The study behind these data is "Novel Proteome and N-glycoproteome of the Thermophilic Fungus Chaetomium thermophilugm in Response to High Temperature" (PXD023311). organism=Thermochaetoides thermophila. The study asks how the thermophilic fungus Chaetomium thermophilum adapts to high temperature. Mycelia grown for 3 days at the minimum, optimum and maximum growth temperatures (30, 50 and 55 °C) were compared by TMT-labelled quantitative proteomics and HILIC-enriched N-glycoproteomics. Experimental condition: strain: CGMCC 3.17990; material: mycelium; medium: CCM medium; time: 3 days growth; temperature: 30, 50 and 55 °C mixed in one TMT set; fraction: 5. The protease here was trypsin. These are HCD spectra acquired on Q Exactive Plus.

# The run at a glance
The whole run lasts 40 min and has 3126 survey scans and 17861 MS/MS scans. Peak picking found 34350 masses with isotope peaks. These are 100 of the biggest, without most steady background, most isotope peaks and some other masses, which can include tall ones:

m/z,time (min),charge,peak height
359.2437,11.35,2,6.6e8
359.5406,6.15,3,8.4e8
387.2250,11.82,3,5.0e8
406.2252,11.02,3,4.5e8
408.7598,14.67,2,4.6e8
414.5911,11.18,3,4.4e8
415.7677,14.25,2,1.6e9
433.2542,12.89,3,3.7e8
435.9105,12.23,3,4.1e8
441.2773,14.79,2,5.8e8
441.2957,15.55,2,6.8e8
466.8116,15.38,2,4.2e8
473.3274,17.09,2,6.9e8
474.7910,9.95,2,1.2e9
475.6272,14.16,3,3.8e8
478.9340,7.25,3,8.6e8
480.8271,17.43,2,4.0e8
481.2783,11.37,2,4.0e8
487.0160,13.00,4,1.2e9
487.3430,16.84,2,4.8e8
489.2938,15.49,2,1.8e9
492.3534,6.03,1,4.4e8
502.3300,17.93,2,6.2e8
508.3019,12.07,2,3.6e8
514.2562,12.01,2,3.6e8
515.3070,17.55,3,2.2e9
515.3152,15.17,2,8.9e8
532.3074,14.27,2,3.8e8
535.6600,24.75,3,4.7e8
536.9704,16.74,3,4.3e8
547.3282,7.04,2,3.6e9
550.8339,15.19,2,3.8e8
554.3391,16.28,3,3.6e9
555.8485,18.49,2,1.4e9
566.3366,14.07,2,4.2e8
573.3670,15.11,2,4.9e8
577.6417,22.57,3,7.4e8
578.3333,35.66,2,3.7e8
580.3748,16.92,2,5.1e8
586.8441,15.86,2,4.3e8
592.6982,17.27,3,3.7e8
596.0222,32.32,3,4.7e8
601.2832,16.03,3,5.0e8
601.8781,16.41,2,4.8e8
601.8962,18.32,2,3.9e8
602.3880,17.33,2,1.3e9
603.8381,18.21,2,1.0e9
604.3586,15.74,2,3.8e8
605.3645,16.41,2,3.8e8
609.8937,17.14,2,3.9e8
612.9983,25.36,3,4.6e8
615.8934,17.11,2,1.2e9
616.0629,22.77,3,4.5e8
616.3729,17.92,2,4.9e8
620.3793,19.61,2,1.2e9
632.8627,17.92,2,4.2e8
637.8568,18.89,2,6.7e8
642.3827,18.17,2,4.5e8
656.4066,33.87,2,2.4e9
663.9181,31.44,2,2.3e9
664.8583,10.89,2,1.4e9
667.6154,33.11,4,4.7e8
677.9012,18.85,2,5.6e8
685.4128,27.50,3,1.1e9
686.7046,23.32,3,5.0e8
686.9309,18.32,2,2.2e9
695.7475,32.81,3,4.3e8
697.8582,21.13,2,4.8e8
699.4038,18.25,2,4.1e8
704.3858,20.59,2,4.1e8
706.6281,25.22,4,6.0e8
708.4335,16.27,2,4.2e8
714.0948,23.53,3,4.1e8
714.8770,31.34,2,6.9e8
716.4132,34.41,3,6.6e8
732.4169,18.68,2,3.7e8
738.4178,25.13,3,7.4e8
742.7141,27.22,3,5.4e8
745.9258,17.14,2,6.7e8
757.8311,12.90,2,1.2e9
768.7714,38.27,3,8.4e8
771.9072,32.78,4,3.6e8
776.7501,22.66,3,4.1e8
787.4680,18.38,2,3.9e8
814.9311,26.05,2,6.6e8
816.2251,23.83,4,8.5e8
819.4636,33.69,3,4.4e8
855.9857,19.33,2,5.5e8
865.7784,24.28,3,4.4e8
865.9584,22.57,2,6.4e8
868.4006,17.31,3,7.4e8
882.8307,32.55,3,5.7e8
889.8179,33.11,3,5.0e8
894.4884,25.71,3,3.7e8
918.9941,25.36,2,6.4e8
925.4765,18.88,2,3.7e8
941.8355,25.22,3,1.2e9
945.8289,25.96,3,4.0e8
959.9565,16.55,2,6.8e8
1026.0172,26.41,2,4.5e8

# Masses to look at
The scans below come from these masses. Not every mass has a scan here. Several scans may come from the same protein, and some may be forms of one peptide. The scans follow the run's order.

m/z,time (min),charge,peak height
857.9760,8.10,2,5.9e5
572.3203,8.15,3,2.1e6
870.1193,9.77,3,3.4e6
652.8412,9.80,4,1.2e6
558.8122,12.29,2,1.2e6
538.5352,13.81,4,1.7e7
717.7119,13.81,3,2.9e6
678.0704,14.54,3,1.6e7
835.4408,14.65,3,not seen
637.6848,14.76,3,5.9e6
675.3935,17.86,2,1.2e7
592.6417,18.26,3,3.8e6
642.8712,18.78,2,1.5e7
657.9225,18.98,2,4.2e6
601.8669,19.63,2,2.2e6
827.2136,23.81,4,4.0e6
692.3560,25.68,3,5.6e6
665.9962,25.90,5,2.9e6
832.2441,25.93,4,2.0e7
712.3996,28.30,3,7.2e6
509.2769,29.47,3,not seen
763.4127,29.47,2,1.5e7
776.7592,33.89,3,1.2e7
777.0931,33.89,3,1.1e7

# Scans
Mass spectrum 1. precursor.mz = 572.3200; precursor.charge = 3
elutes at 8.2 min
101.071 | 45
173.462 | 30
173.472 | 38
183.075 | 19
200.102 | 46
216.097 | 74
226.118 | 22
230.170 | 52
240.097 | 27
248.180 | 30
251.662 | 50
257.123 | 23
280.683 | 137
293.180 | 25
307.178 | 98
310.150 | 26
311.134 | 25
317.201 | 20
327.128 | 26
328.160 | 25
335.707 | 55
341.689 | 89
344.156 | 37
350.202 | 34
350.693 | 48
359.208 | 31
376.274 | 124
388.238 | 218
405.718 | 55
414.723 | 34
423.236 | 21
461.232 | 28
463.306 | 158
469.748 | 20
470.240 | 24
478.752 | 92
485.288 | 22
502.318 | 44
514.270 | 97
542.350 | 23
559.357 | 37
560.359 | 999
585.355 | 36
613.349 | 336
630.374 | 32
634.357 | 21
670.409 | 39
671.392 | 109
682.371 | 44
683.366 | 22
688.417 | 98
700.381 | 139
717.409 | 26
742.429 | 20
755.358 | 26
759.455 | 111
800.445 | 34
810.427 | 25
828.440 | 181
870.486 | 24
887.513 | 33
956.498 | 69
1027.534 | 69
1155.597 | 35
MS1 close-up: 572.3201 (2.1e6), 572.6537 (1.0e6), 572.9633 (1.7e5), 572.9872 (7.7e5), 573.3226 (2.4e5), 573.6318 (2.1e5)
Assignments:
mz,ion
376.274,y1 +K[+229.1629]
463.306,y2 +S
560.359,y3 +P
280.683,y3^2+
688.417,y4 +Q
759.455,y5 +A
887.513,y6 +Q
317.201,b1 +[+229.1629]-S
388.238,b2 +A
485.288,b3 +P
613.349,b4 +Q
700.381,b5 +S
828.440,b6 +Q
956.498,b7 +Q
1027.534,b8 +A
1155.597,b9 +Q
542.350,y3-H2O
670.409,y4-H2O
671.392,y4-NH3
335.707,y4-H2O^2+
742.429,y5-NH3
870.486,y6-NH3
682.371,b5-H2O
810.427,b6-H2O
585.355,a4
800.445,a6
200.102,internal QA
216.097,internal QS
226.118,internal PQ
257.123,internal QQ
328.160,internal QQA
344.156,internal QSQ
101.071,imm Q
230.170,cleaved tag
Best hit: [+229.1629]-SAPQSQQAQPSK[+229.1629]
P(correct): 0.99
Competing matches: none

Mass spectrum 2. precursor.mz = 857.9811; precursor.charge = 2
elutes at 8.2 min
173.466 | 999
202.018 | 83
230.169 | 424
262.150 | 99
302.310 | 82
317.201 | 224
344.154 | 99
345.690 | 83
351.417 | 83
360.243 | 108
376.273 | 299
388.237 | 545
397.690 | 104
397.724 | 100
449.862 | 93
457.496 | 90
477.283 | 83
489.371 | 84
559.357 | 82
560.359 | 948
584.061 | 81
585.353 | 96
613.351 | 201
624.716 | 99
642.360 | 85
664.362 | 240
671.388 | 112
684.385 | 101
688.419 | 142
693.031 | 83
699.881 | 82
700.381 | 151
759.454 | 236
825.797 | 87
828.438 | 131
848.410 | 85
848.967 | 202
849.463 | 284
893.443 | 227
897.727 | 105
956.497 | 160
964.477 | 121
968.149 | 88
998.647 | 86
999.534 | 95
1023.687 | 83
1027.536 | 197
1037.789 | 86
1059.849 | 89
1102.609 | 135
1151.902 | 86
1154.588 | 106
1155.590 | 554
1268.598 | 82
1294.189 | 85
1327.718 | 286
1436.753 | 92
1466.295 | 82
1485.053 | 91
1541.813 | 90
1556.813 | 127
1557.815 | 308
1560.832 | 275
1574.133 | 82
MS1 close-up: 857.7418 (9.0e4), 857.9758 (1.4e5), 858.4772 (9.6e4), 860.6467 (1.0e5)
Same neutral mass as scan 1, at another charge and at about the same time. Recurring here: that scan's b6, b7, b8, b9, y1, y3, y4 and y5.
Assignments:
mz,ion
376.273,y1 +K[+229.1629]
560.359,y3 +PS
688.419,y4 +Q
759.454,y5 +A
1102.609,y8 +SQQ
1327.718,y10 +PQ
664.362,y10^2+
699.881,y11^2+ +A
317.201,b1 +[+229.1629]-S
388.237,b2 +A
613.351,b4 +PQ
700.381,b5 +S
828.438,b6 +Q
956.497,b7 +Q
1027.536,b8 +A
1155.590,b9 +Q
671.388,y4-NH3
360.243,a2
585.353,a4
999.534,a8
848.967,p-H2O^2+
849.463,p-NH3^2+
344.154,internal QSQ
230.169,cleaved tag
Best hit: [+229.1629]-SAPQSQQAQPSK[+229.1629]
P(correct): 0.90
Competing matches: none

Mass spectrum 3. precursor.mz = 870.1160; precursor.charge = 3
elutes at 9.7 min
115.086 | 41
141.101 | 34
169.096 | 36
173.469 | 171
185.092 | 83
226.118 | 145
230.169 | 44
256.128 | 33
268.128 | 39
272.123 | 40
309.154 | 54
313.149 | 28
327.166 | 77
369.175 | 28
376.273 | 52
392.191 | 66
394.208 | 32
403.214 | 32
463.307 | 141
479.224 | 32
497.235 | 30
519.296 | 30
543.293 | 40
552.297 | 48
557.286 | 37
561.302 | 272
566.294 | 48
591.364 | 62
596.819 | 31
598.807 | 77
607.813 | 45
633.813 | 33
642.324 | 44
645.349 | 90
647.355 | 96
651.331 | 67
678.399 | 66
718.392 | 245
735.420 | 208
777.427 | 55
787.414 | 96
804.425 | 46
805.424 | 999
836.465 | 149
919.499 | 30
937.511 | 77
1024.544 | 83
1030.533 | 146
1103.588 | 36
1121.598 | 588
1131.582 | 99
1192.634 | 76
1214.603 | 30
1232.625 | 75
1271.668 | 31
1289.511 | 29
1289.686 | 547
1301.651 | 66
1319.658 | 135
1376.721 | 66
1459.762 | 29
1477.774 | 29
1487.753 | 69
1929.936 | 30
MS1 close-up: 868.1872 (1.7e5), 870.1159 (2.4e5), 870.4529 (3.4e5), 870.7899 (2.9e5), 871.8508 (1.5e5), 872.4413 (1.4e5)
Assignments:
mz,ion
376.273,y1 +K[+229.1629]
463.307,y2 +S
591.364,y3 +Q
678.399,y4 +S
735.420,y5 +G
836.465,y6 +T
937.511,y7 +T
1024.544,y8 +S
1121.598,y9 +P
561.302,y9^2+
1192.634,y10 +A
596.819,y10^2+
1289.686,y11 +P
645.349,y11^2+
1376.721,y12 +S
1477.774,y13 +T
519.296,b3 +[+229.1629]-TTS
647.355,b4 +Q
718.392,b5 +A
805.424,b6 +S
1030.533,b8 +PQ
1131.582,b9 +T
1232.625,b10 +T
1319.658,b11 +S
1487.753,b13 +PA
919.499,y7-H2O
1103.588,y9-H2O
552.297,y9-H2O^2+
1271.668,y11-H2O
1459.762,y13-H2O
787.414,b6-H2O
1301.651,b11-H2O
777.427,a6
141.101,internal PA-CO
169.096,internal PA
185.092,internal SP
226.118,internal PQ
256.128,internal ASP
309.154,internal PQT-H2O
313.149,internal SPQ
327.166,internal PQT
230.169,cleaved tag
Best hit: [+229.1629]-TTSQASPQTTSPAPSTTGSQSK[+229.1629]
P(correct): 0.99
Competing matches: none

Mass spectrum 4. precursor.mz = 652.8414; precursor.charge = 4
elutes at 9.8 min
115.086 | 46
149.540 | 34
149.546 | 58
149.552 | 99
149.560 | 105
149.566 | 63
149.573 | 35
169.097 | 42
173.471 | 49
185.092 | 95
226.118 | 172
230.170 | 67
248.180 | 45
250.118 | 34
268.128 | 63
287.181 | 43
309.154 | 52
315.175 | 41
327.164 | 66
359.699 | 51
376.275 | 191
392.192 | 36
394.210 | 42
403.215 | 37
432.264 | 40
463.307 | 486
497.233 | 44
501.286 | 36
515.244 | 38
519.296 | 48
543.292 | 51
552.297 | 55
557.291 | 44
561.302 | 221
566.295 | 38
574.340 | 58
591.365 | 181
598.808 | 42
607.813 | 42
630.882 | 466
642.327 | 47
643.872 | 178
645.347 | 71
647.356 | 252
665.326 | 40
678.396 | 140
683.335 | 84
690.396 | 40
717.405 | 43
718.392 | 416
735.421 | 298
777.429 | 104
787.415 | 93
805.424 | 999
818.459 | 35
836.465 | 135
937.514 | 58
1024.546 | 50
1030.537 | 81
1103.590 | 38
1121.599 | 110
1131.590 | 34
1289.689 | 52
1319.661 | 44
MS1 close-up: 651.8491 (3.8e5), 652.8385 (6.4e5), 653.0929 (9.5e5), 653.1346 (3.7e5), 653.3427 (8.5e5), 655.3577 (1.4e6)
Same neutral mass as scan 3, at another charge and at about the same time. Shared peaks include scan 3's y5, y6, y7, y8, y9, y9^2+, y11 and y11^2+.
Assignments:
mz,ion
376.275,y1 +K[+229.1629]
463.307,y2 +S
591.365,y3 +Q
678.396,y4 +S
735.421,y5 +G
836.465,y6 +T
937.514,y7 +T
1024.546,y8 +S
1121.599,y9 +P
561.302,y9^2+
1289.689,y11 +PA
645.347,y11^2+
432.264,b2 +[+229.1629]-TT
519.296,b3 +S
647.356,b4 +Q
718.392,b5 +A
805.424,b6 +S
1030.537,b8 +PQ
1131.590,b9 +T
1319.661,b11 +TS
574.340,y3-NH3
287.181,y3-H2O^2+
717.405,y5-H2O
359.699,y5-NH3^2+
818.459,y6-H2O
1103.590,y9-H2O
552.297,y9-H2O^2+
501.286,b3-H2O
787.415,b6-H2O
690.396,a5
777.429,a6
169.097,internal PA
185.092,internal SP
226.118,internal PQ
309.154,internal PQT-H2O
327.164,internal PQT
515.244,internal PQTTS
230.170,cleaved tag
Best hit: [+229.1629]-TTSQASPQTTSPAPSTTGSQSK[+229.1629]
P(correct): 0.99
Competing matches: none

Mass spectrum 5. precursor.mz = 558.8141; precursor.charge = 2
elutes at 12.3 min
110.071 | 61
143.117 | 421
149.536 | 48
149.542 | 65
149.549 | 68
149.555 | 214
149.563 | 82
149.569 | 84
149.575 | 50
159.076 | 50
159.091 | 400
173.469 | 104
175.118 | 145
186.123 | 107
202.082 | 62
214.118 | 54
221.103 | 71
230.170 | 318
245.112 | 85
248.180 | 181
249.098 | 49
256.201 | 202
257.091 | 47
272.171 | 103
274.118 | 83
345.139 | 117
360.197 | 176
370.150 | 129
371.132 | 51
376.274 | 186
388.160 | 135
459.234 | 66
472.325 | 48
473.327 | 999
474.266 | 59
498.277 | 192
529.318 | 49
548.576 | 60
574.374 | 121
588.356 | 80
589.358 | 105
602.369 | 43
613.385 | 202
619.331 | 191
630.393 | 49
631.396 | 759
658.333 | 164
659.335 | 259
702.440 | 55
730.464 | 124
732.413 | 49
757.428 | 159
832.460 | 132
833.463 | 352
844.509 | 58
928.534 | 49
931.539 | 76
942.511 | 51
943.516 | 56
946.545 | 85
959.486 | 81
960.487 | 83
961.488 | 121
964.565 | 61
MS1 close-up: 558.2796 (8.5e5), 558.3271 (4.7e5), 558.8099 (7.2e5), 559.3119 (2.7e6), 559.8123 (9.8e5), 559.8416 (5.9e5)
Assignments:
mz,ion
175.118,y1 +R
360.197,y3 +GQ
529.318,b3 +[+229.1629]-AVE
757.428,b5 +ID
942.511,b7 +GQ
230.170,cleaved tag
943.516,b7 M+1
Best hit: [+229.1629]-AVEIDGQR
P(correct): 0.25
Competing matches: none

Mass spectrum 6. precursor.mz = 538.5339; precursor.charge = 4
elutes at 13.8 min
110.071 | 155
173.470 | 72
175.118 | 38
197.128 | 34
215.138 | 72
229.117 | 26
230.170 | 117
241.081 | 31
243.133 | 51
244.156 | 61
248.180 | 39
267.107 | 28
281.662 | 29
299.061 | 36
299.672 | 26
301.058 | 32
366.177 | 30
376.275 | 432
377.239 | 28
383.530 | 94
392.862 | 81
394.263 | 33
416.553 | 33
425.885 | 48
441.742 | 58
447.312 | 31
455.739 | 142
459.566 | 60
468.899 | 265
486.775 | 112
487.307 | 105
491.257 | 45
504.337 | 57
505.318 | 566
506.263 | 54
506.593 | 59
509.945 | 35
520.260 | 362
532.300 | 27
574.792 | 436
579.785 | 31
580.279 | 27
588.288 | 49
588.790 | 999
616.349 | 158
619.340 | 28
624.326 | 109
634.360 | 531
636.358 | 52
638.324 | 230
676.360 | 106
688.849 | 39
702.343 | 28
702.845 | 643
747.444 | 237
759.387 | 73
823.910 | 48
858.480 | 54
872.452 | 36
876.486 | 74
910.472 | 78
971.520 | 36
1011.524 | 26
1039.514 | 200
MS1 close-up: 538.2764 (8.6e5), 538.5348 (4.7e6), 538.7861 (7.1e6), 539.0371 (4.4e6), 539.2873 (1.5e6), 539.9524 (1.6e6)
Assignments:
mz,ion
376.275,y1 +K[+229.1629]
505.318,y2 +E
634.360,y3 +E
747.444,y4 +L
876.486,y5 +E
377.239,b1 +[+229.1629]-F
619.340,b4 +QGG
676.360,b5 +G
910.472,b7 +PH
455.739,b7^2+
1039.514,b8 +E
520.260,b8^2+
588.790,b9^2+ +H
392.862,b9^3+
638.324,b10^2+ +V
425.885,b10^3+
702.845,b11^2+ +E
468.899,b11^3+
759.387,b12^2+ +L
506.593,b12^3+
823.910,b13^2+ +E
487.307,y2-H2O
244.156,y2-H2O^2+
616.349,y3-H2O
858.480,y5-H2O
579.785,b9-H2O^2+
580.279,b9-NH3^2+
1011.524,a8
215.138,internal EL-CO
229.117,internal VE
243.133,internal EL
267.107,internal HE
366.177,internal EHV
110.071,imm H
230.170,cleaved tag
Best hit: [+229.1629]-FQGGGPHEHVELEEK[+229.1629]
P(correct): 0.99
Competing matches: none

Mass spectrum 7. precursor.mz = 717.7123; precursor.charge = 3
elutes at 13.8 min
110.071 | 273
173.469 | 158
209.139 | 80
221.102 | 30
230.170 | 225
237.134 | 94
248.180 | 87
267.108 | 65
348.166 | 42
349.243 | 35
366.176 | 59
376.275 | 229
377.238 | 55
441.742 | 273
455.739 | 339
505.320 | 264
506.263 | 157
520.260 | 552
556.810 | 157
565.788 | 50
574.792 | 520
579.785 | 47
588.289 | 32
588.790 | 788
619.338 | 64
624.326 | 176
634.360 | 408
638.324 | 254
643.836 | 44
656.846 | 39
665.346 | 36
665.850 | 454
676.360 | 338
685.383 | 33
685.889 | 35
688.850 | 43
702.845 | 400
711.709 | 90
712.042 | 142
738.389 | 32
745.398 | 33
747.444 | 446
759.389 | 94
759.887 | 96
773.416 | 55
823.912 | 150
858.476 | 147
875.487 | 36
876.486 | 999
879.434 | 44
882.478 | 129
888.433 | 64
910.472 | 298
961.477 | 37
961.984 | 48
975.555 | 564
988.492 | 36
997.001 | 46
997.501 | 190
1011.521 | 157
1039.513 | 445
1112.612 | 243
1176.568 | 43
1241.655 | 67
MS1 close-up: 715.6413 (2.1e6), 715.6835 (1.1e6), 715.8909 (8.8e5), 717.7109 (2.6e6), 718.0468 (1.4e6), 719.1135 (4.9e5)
Same neutral mass as scan 6, in a different charge state and at about the same time. Recurring here: scan 6's b11^2+, b12^2+, b13^2+, y1, y2, y3, y4 and y5.
Assignments:
mz,ion
376.275,y1 +K[+229.1629]
505.320,y2 +E
634.360,y3 +E
747.444,y4 +L
876.486,y5 +E
975.555,y6 +V
1112.612,y7 +H
556.810,y7^2+
1241.655,y8 +E
738.389,y10^2+ +PH
377.238,b1 +[+229.1629]-F
619.338,b4 +QGG
676.360,b5 +G
773.416,b6 +P
910.472,b7 +H
455.739,b7^2+
1039.513,b8 +E
520.260,b8^2+
1176.568,b9 +H
588.790,b9^2+
638.324,b10^2+ +V
702.845,b11^2+ +E
759.389,b12^2+ +L
823.912,b13^2+ +E
888.433,b14^2+ +E
858.476,y5-H2O
579.785,b9-H2O^2+
349.243,a1
882.478,a7
1011.521,a8
711.709,p-H2O^3+
712.042,p-NH3^3+
209.139,internal HV-CO
237.134,internal HV
267.108,internal HE
348.166,internal EHV-H2O
366.176,internal EHV
110.071,imm H
230.170,cleaved tag
759.887,b12^2+ M+1
Best hit: [+229.1629]-FQGGGPHEHVELEEK[+229.1629]
P(correct): 0.99
Competing matches: none

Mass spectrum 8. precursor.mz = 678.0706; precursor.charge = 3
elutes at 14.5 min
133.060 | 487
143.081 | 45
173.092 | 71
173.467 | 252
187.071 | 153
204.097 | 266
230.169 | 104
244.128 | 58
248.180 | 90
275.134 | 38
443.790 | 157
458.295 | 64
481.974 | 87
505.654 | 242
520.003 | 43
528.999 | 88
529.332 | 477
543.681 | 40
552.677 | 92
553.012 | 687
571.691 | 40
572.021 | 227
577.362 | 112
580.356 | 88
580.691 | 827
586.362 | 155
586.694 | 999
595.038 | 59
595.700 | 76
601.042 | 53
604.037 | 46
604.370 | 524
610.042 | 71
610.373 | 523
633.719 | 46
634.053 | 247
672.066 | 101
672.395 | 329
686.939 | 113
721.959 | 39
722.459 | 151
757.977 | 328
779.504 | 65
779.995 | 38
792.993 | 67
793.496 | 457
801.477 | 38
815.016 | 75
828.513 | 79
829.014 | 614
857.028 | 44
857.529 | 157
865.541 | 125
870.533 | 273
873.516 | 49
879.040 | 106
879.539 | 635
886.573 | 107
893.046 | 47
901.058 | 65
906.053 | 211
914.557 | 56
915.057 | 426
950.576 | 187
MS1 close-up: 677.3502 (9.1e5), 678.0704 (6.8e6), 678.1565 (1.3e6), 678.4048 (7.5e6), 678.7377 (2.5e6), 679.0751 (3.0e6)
Assignments:
mz,ion
133.060,y1 +N
204.097,y2 +A
275.134,y3 +A
886.573,b4
443.790,b4^2+
686.939,b6^2+ +K[+229.1629]E
722.459,b7^2+ +A
757.977,b8^2+ +A
793.496,b9^2+ +A
829.014,b10^2+ +A
879.539,b11^2+ +T
915.057,b12^2+ +A
950.576,b13^2+ +A
187.071,y2-NH3
870.533,b11-H2O^2+
906.053,b12-H2O^2+
672.066,p-H2O^3+
672.395,p-NH3^3+
244.128,internal AAT
230.169,cleaved tag
Best hit: [+229.1629]-K[+229.1629]LADK[+229.1629]EAAAATAAN
P(correct): 0.99
Competing matches: none

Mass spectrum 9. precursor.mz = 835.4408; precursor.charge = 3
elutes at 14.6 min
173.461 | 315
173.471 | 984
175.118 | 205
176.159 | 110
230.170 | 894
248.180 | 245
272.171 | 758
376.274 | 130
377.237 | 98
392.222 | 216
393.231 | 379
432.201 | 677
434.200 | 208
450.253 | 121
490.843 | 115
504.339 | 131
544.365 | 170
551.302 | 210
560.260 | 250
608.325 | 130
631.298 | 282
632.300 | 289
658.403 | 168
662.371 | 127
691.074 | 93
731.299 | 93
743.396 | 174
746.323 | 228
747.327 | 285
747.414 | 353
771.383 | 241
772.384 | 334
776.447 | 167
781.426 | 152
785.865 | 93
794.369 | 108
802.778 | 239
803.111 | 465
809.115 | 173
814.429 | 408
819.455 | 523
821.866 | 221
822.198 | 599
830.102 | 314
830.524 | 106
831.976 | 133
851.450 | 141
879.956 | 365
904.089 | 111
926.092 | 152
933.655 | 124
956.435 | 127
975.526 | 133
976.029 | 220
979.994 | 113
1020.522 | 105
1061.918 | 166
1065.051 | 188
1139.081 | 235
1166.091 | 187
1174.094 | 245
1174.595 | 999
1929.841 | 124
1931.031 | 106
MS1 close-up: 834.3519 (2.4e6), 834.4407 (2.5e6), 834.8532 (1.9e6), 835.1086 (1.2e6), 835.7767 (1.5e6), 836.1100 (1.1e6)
Assignments: none made
Best hit: unknown

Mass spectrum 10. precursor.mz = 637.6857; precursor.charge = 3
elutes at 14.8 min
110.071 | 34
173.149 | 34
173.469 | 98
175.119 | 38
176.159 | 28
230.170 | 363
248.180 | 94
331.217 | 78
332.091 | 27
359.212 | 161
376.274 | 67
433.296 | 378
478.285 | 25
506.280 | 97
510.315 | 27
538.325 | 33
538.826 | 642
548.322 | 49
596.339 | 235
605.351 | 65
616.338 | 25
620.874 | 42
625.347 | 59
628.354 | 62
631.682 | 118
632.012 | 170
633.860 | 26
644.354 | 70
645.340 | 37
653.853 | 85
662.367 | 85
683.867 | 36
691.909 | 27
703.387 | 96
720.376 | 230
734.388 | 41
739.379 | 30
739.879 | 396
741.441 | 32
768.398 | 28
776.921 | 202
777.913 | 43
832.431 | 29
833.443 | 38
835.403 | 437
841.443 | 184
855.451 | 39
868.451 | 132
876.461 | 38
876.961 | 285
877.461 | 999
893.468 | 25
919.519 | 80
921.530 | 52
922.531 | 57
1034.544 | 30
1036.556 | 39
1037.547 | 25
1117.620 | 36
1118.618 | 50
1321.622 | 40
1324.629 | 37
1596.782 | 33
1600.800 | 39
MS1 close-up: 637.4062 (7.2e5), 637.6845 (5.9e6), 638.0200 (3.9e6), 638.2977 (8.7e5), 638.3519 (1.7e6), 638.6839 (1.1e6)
Assignments:
mz,ion
376.274,y1 +K[+229.1629]
433.296,y2 +G
548.322,y3 +D
662.367,y4 +N
510.315,y5^2+ +K[+229.1629]
538.826,y6^2+ +G
596.339,y7^2+ +D
653.853,y8^2+ +D
703.387,y9^2+ +V
776.921,y10^2+ +F
359.212,b1 +[+229.1629]-E
506.280,b2 +F
605.351,b3 +V
720.376,b4 +D
835.403,b5 +D
625.347,b7^2+ +GK[+229.1629]
739.879,b9^2+ +ND
644.354,y4-H2O
645.340,y4-NH3
616.338,b7-H2O^2+
331.217,a1
478.285,a2
631.682,p-H2O^3+
632.012,p-NH3^3+
230.170,cleaved tag
Best hit: [+229.1629]-EFVDDGK[+229.1629]NDGK[+229.1629]
P(correct): 0.99
Competing matches: none

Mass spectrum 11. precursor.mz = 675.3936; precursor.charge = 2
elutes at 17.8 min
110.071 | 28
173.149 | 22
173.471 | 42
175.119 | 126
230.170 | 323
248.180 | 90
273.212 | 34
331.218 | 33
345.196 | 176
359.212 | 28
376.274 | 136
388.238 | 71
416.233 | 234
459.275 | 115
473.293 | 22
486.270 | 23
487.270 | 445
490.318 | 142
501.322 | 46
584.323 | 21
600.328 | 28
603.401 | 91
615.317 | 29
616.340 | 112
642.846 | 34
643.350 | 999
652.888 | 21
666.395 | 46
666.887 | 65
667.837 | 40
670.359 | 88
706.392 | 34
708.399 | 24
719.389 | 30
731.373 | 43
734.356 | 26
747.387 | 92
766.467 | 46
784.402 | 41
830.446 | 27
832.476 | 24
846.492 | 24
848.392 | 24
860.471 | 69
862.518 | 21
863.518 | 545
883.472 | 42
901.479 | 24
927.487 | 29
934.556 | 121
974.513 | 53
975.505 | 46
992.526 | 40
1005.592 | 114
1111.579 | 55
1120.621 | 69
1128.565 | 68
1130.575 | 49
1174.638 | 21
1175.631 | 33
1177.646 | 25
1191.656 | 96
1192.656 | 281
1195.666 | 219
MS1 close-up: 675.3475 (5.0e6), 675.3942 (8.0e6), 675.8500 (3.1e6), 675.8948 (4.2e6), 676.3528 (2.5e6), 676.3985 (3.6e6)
Assignments:
mz,ion
376.274,y1 +K[+229.1629]
490.318,y2 +N
603.401,y3 +L
766.467,y4 +Y
863.518,y5 +P
934.556,y6 +A
1005.592,y7 +A
345.196,b1 +[+229.1629]-D
416.233,b2 +A
487.270,b3 +A
584.323,b4 +P
747.387,b5 +Y
860.471,b6 +L
974.513,b7 +N
473.293,y2-NH3
846.492,y5-NH3
388.238,a2
459.275,a3
719.389,a5
832.476,a6
666.395,p-H2O^2+
666.887,p-NH3^2+
230.170,cleaved tag
Best hit: [+229.1629]-DAAPYLNK[+229.1629]
P(correct): 0.99
Competing matches: none

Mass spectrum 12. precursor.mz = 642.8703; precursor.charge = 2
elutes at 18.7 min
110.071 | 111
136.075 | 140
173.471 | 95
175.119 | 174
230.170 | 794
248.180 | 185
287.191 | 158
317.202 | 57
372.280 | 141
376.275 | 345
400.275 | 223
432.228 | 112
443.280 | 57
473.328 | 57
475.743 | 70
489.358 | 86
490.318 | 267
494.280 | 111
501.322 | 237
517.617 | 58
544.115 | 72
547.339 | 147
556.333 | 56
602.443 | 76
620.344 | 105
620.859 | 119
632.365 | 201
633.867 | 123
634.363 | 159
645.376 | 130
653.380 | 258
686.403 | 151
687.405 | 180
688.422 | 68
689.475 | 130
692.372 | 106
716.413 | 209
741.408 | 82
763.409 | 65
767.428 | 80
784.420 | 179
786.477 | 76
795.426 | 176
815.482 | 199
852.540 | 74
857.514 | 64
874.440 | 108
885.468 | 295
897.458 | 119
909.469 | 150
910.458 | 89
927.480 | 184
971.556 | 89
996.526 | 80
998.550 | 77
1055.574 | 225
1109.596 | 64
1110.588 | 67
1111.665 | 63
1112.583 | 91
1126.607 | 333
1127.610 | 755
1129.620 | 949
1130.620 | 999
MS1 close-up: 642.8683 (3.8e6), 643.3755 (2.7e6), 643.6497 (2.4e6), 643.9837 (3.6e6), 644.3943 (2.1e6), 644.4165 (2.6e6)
Assignments:
mz,ion
376.275,y1 +K[+229.1629]
490.318,y2 +N
653.380,y3 +Y
784.420,y4 +M
885.468,y5 +T
998.550,y6 +L
287.191,b1 +[+229.1629]-G
400.275,b2 +L
501.322,b3 +T
632.365,b4 +M
795.426,b5 +Y
909.469,b6 +N
372.280,a2
473.328,a3
767.428,a5
633.867,p-H2O^2+
634.363,p-NH3^2+
136.075,imm Y
230.170,cleaved tag
Best hit: [+229.1629]-GLTMYNK[+229.1629]
P(correct): 0.99
Competing matches: none
Probably mixed in: [+229.1629]-STLNAVPTSHSLLK[+229.1629] [z=3] - y2 489.358, y3 602.443, b4 645.376, y4 689.475, b5 716.413, b6 815.482, y8 1111.665

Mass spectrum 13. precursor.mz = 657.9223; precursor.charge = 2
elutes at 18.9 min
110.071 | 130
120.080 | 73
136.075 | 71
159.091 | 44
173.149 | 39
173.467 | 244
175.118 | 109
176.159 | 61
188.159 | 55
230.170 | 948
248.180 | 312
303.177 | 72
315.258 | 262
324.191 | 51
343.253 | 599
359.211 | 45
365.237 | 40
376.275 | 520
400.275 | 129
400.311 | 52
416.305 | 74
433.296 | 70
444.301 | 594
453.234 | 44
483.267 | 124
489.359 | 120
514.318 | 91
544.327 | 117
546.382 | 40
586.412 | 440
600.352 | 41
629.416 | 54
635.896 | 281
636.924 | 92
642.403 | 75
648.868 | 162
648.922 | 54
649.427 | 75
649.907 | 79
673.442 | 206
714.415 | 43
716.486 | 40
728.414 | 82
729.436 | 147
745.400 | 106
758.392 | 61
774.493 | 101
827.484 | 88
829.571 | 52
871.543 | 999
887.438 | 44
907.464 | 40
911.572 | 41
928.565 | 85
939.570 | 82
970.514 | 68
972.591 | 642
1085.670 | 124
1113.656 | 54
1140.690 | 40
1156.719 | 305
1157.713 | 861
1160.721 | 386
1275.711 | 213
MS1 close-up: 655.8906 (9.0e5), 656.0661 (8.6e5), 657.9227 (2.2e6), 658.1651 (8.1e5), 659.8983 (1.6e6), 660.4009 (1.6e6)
Assignments:
mz,ion
376.275,y1 +K[+229.1629]
489.359,y2 +L
586.412,y3 +P
673.442,y4 +S
774.493,y5 +T
871.543,y6 +P
972.591,y7 +T
343.253,b1 +[+229.1629]-I
444.301,b2 +T
642.403,b4 +PT
729.436,b5 +S
939.570,b7 +PL
315.258,a1
416.305,a2
911.572,a7
648.922,p-H2O^2+
230.170,cleaved tag
649.427,p-H2O^2+ M+1
Best hit: [+229.1629]-ITPTSPLK[+229.1629]
P(correct): 0.99
Competing matches: none

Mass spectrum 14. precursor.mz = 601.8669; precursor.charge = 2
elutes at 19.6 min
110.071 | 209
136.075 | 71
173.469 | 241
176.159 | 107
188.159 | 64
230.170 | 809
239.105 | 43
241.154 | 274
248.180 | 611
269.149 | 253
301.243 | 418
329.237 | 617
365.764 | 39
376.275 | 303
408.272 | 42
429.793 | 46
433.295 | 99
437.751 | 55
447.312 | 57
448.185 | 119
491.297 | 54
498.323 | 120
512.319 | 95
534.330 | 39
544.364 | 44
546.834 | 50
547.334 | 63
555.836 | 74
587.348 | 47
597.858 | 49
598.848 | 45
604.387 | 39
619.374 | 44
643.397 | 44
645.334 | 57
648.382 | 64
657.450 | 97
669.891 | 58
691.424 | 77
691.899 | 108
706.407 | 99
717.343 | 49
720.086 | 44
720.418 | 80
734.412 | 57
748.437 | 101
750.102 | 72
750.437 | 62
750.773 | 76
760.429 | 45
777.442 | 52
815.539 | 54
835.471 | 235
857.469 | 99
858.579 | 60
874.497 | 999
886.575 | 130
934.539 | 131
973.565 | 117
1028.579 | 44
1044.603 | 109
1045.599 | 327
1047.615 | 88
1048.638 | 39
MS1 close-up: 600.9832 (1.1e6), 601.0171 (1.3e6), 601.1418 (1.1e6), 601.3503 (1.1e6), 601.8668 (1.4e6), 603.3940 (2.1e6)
Assignments: none made
Best hit: no confident match

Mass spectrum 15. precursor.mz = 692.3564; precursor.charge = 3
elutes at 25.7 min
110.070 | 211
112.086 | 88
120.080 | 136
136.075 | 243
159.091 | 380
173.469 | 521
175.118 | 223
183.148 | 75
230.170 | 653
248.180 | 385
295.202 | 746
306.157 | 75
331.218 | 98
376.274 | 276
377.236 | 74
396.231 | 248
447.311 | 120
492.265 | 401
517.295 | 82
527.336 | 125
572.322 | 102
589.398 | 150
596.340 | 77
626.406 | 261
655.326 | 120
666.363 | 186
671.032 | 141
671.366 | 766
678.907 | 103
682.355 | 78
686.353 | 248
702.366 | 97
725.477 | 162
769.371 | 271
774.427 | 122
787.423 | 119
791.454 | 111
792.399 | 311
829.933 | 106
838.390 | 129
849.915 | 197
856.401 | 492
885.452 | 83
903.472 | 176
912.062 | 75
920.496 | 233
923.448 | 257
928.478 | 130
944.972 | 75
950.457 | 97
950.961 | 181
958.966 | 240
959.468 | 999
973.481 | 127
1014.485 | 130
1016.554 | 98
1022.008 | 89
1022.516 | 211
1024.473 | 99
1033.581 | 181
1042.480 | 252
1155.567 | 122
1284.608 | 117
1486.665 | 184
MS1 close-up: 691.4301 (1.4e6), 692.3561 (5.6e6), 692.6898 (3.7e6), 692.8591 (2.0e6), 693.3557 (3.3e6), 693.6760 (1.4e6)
Assignments:
mz,ion
175.118,y1 +R
589.398,y3 +K[+229.1629]G
295.202,y3^2+
791.454,y5 +SD
396.231,y5^2+
920.496,y6 +E
1033.581,y7 +I
517.295,y7^2+
792.399,y11^2+
849.915,y12^2+ +D
377.236,b1 +[+229.1629]-F
492.265,b2 +D
655.326,b3 +Y
769.371,b4 +N
856.401,b5 +S
1042.480,b6 +W
1155.567,b7 +I
1284.608,b8 +E
1486.665,b10 +SD
774.427,y5-NH3
903.472,y6-NH3
1016.554,y7-NH3
838.390,b5-H2O
1024.473,b6-H2O
1014.485,a6
686.353,p-H2O^3+
112.086,imm R-NH3
120.080,imm F
136.075,imm Y
159.091,imm W
230.170,cleaved tag
Best hit: [+229.1629]-FDYNSWIESDK[+229.1629]GR
P(correct): 0.99
Competing matches: none

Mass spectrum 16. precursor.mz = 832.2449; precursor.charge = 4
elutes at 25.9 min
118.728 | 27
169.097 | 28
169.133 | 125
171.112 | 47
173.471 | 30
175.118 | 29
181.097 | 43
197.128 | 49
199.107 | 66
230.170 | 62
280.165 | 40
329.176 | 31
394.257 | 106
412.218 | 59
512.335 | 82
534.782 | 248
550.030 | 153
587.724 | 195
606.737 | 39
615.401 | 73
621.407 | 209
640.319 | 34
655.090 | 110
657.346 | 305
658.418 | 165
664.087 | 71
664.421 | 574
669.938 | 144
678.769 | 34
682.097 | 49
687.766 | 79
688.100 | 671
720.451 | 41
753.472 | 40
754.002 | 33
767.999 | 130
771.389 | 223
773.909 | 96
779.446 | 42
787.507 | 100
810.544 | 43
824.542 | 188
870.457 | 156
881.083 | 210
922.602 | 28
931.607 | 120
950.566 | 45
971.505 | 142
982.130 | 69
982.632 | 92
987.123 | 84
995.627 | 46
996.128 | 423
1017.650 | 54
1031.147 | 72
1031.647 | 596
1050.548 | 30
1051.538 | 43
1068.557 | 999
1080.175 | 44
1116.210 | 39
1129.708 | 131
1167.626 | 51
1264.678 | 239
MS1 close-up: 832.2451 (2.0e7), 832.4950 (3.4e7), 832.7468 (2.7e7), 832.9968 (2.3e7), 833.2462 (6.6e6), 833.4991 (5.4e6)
Assignments:
mz,ion
175.118,y1 +R
657.346,y5
329.176,y5^2+
771.389,y6 +N
870.457,y7 +V
971.505,y8 +T
1068.557,y9 +P
534.782,y9^2+
1167.626,y10 +V
1264.678,y11 +P
787.507,b3 +[+229.1629]-AK[+229.1629]E
394.257,b3^2+
669.938,b6^2+ +PPK[+229.1629]
767.999,b8^2+ +PV
512.335,b8^3+
824.542,b9^2+ +I
550.030,b9^3+
881.083,b10^2+ +L
587.724,b10^3+
931.607,b11^2+ +T
621.407,b11^3+
996.128,b12^2+ +E
664.421,b12^3+
1031.647,b13^2+ +A
688.100,b13^3+
1080.175,b14^2+ +P
720.451,b14^3+
1129.708,b15^2+ +V
753.472,b15^3+
640.319,y5-NH3
1050.548,y9-H2O
1051.538,y9-NH3
922.602,b11-H2O^2+
987.123,b12-H2O^2+
169.097,internal AP
169.133,internal PV-CO
171.112,internal PT-CO
181.097,internal PT-H2O
197.128,internal PV
199.107,internal PT
412.218,internal PTVN
230.170,cleaved tag
Best hit: [+229.1629]-AK[+229.1629]EPPK[+229.1629]PVILTEAPVPTVNPWAQR
P(correct): 0.99
Competing matches: none

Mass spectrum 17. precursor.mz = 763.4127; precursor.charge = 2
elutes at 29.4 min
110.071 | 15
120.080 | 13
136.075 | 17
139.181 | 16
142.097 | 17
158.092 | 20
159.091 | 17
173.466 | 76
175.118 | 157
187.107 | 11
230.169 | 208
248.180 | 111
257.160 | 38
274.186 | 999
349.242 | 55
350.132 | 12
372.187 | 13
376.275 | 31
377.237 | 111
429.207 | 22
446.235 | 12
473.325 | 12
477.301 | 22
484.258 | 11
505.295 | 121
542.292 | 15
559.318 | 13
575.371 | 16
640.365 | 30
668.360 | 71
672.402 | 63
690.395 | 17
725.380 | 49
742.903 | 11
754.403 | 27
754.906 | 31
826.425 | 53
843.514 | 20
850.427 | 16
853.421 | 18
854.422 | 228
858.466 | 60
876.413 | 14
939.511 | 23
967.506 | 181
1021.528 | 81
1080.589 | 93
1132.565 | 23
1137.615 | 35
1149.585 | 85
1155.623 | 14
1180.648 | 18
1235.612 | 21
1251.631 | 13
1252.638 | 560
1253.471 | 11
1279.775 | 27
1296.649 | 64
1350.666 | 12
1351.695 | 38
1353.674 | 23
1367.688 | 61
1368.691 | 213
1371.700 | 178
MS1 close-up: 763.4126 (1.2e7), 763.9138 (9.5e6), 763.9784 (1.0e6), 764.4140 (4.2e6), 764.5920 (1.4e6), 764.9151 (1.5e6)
Assignments:
mz,ion
175.118,y1 +R
274.186,y2 +V
446.235,y4 +GD
559.318,y5 +L
672.402,y6 +L
858.466,y8 +GE
1021.528,y9 +Y
1149.585,y10 +Q
377.237,b1 +[+229.1629]-F
505.295,b2 +Q
668.360,b3 +Y
725.380,b4 +G
854.422,b5 +E
967.506,b6 +L
1080.589,b7 +L
1137.615,b8 +G
1252.638,b9 +D
1351.695,b10 +V
158.092,y1-NH3
257.160,y2-NH3
372.187,y3-NH3
429.207,y4-NH3
542.292,y5-NH3
1132.565,y10-NH3
1235.612,b9-NH3
349.242,a1
477.301,a2
640.365,a3
826.425,a5
939.511,a6
754.403,p-H2O^2+
754.906,p-NH3^2+
350.132,internal YGE
120.080,imm F
136.075,imm Y
230.169,cleaved tag
Best hit: [+229.1629]-FQYGELLGDVR
P(correct): 0.99
Competing matches: none

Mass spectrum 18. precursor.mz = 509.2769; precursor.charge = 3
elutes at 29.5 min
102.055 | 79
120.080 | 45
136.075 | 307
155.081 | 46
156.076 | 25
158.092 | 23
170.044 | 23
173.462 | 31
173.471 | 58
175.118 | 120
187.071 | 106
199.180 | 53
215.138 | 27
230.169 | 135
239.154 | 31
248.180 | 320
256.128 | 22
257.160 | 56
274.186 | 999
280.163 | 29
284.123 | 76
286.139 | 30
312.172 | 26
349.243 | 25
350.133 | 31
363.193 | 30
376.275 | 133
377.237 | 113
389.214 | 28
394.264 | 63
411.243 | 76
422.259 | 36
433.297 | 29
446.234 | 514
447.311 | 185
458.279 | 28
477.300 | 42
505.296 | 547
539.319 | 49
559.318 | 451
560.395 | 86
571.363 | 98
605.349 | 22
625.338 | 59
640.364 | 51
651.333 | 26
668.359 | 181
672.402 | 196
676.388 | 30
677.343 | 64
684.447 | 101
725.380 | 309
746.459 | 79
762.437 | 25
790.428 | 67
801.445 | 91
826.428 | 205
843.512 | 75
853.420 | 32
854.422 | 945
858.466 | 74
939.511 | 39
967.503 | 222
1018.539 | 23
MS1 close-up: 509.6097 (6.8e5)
Same neutral mass as scan 17, in a different charge state and at about the same time. The peaks in common include that scan's b5, b6, y1, y2, y4, y5, y6 and y8.
Assignments:
mz,ion
175.118,y1 +R
274.186,y2 +V
389.214,y3 +D
446.234,y4 +G
559.318,y5 +L
280.163,y5^2+
672.402,y6 +L
801.445,y7 +E
858.466,y8 +G
377.237,b1 +[+229.1629]-F
505.296,b2 +Q
668.359,b3 +Y
725.380,b4 +G
854.422,b5 +E
967.503,b6 +L
158.092,y1-NH3
257.160,y2-NH3
651.333,b3-NH3
349.243,a1
477.300,a2
640.364,a3
826.428,a5
939.511,a6
187.071,internal GE
286.139,internal LGD
350.133,internal YGE
102.055,imm E
120.080,imm F
136.075,imm Y
230.169,cleaved tag
Best hit: [+229.1629]-FQYGELLGDVR
P(correct): 0.99
Competing matches: none

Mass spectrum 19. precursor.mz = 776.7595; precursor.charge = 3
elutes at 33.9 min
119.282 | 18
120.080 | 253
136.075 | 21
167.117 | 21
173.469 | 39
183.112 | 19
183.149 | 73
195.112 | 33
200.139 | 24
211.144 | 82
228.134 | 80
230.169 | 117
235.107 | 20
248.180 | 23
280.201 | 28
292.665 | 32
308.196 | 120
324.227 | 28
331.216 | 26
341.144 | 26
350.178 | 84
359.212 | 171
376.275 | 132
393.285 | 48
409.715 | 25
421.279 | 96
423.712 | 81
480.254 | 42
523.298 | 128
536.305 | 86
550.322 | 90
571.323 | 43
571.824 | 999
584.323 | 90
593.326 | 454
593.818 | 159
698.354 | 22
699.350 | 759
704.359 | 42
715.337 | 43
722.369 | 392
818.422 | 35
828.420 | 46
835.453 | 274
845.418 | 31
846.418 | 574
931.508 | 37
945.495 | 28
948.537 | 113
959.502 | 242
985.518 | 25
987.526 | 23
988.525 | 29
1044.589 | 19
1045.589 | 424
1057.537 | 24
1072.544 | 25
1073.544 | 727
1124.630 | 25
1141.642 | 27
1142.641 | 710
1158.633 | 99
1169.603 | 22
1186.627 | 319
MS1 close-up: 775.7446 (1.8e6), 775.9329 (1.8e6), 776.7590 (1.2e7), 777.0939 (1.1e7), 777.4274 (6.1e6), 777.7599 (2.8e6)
Assignments:
mz,ion
376.275,y1 +K[+229.1629]
536.305,y2 +C[+57.0215]
593.326,y3 +G
722.369,y4 +E
835.453,y5 +L
948.537,y6 +L
1045.589,y7 +P
523.298,y7^2+
1142.641,y8 +P
571.824,y8^2+
359.212,b1 +[+229.1629]-E
584.323,b3 +PQ
699.350,b4 +D
846.418,b5 +F
959.502,b6 +L
1073.544,b7 +N
1186.627,b8 +L
704.359,y4-H2O
818.422,y5-NH3
409.715,y5-NH3^2+
931.508,y6-NH3
1124.630,y8-H2O
1169.603,b8-NH3
331.216,a1
1158.633,a8
167.117,internal PP-CO
183.149,internal LP-CO
195.112,internal PP
200.139,internal LN-CO
211.144,internal LP
228.134,internal LN
308.196,internal LPP
324.227,internal PLL
341.144,internal PQD
421.279,internal LPPL
550.322,internal PPLLE
715.337,internal PQDFLN
120.080,imm F
230.169,cleaved tag
Best hit: [+229.1629]-EPQDFLNLPPLLEGC[+57.0215]K[+229.1629]
P(correct): 0.99
Competing matches: none

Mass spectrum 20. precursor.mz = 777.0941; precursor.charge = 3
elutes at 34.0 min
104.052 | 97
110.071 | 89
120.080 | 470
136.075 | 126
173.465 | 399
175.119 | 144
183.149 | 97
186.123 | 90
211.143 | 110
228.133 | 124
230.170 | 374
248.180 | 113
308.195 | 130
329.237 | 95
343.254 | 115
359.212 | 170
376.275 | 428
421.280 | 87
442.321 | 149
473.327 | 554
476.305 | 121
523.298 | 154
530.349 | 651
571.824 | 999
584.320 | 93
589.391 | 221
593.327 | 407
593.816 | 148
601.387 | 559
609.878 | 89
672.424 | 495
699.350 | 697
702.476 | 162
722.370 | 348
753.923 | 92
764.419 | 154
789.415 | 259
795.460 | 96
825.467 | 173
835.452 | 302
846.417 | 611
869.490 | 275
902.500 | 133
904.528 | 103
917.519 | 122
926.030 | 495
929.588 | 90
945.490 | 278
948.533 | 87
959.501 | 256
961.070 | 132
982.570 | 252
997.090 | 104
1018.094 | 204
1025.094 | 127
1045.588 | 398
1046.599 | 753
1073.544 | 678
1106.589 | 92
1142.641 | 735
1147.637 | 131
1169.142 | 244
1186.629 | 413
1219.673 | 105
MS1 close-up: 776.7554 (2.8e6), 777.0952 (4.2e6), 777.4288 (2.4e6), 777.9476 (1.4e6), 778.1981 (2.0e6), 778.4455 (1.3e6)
Assignments:
mz,ion
376.275,y1 +K[+229.1629]
593.327,y3 +GC[+57.0215]
722.370,y4 +E
835.452,y5 +L
948.533,y6 +L
1045.588,y7 +P
523.298,y7^2+
1142.641,y8 +P
571.824,y8^2+
359.212,b1 +[+229.1629]-E
584.320,b3 +PQ
699.350,b4 +D
846.417,b5 +F
959.501,b6 +L
1073.544,b7 +N
1186.629,b8 +L
183.149,internal LP-CO
211.143,internal LP
228.133,internal LN
308.195,internal LPP
421.280,internal LPPL
120.080,imm F
230.170,cleaved tag
1046.599,y7 M+1
Best hit: [+229.1629]-EPQDFLNLPPLLEGC[+57.0215]K[+229.1629] with an M+1 precursor
P(correct): 0.99
Competing matches: none

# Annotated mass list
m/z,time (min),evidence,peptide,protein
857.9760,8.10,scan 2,[+229.1629]-SAPQSQQAQPSK[+229.1629],HTH La-type RNA-binding domain-containing protein (G0S0G5)
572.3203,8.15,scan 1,[+229.1629]-SAPQSQQAQPSK[+229.1629],HTH La-type RNA-binding domain-containing protein (G0S0G5)
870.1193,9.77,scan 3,[+229.1629]-TTSQASPQTTSPAPSTTGSQSK[+229.1629],HTH La-type RNA-binding domain-containing protein (G0S0G5)
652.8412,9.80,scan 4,[+229.1629]-TTSQASPQTTSPAPSTTGSQSK[+229.1629],HTH La-type RNA-binding domain-containing protein (G0S0G5)
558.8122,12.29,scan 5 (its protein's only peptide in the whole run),[+229.1629]-AVEIDGQR (only a guess),"Calcium-dependent cysteine-type endopeptidase-like protein (G0SDL8), if the peptide is right (rests on one peptide)"
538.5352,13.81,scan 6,[+229.1629]-FQGGGPHEHVELEEK[+229.1629],Uncharacterized protein (G0SCU3)
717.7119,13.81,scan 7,[+229.1629]-FQGGGPHEHVELEEK[+229.1629],Uncharacterized protein (G0SCU3)
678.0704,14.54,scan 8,[+229.1629]-K[+229.1629]LADK[+229.1629]EAAAATAAN,HTH La-type RNA-binding domain-containing protein (G0S0G5)
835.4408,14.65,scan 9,unassigned,-
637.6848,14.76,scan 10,[+229.1629]-EFVDDGK[+229.1629]NDGK[+229.1629],Uncharacterized protein (G0SCU3)
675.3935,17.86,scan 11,[+229.1629]-DAAPYLNK[+229.1629],Uncharacterized protein (G0SEF4)
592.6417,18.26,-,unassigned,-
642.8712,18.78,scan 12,[+229.1629]-GLTMYNK[+229.1629],Uncharacterized protein (G0SHG1)
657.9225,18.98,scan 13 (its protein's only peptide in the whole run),[+229.1629]-ITPTSPLK[+229.1629],Cystathionine gamma-synthase-like protein (G0SCH0) (rests on one peptide)
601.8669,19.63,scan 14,unassigned,-
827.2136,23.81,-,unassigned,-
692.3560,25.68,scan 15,[+229.1629]-FDYNSWIESDK[+229.1629]GR,Uncharacterized protein (G0SEF4)
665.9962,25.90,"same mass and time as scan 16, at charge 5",[+229.1629]-AK[+229.1629]EPPK[+229.1629]PVILTEAPVPTVNPWAQR,HTH La-type RNA-binding domain-containing protein (G0S0G5)
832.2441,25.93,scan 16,[+229.1629]-AK[+229.1629]EPPK[+229.1629]PVILTEAPVPTVNPWAQR,HTH La-type RNA-binding domain-containing protein (G0S0G5)
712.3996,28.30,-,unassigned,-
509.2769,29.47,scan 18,[+229.1629]-FQYGELLGDVR,Uncharacterized protein (G0SCU3)
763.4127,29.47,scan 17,[+229.1629]-FQYGELLGDVR,Uncharacterized protein (G0SCU3)
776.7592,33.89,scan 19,[+229.1629]-EPQDFLNLPPLLEGC[+57.0215]K[+229.1629],Uncharacterized protein (G0SHG1)
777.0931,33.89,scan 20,[+229.1629]-EPQDFLNLPPLLEGC[+57.0215]K[+229.1629] with an M+1 precursor,Uncharacterized protein (G0SHG1)

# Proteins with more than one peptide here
- Scans 1, 2, 3, 4, 8 and 16: 4 peptides of HTH La-type RNA-binding domain-containing protein (CTHT_0009940, G0S0G5, Chaetomium thermophilum). These scans cover residues 17-38, 168-191, 398-409 and 1038-1051 of its 1051 residues.
- Scans 6, 7, 10, 17 and 18: 3 peptides of Uncharacterized protein (CTHT_0058440, G0SCU3, Chaetomium thermophilum). These scans cover residues 33-43, 141-155 and 413-423 of its 579 residues.
- Scans 11 and 15: 2 peptides of Uncharacterized protein (CTHT_0063550, G0SEF4, Chaetomium thermophilum). These scans cover residues 131-138 and 284-296 of its 392 residues.
- Scans 12, 19 and 20: 2 peptides of Uncharacterized protein (CTHT_0069900, G0SHG1, Chaetomium thermophilum). These scans cover residues 130-145 and 371-377 of its 394 residues.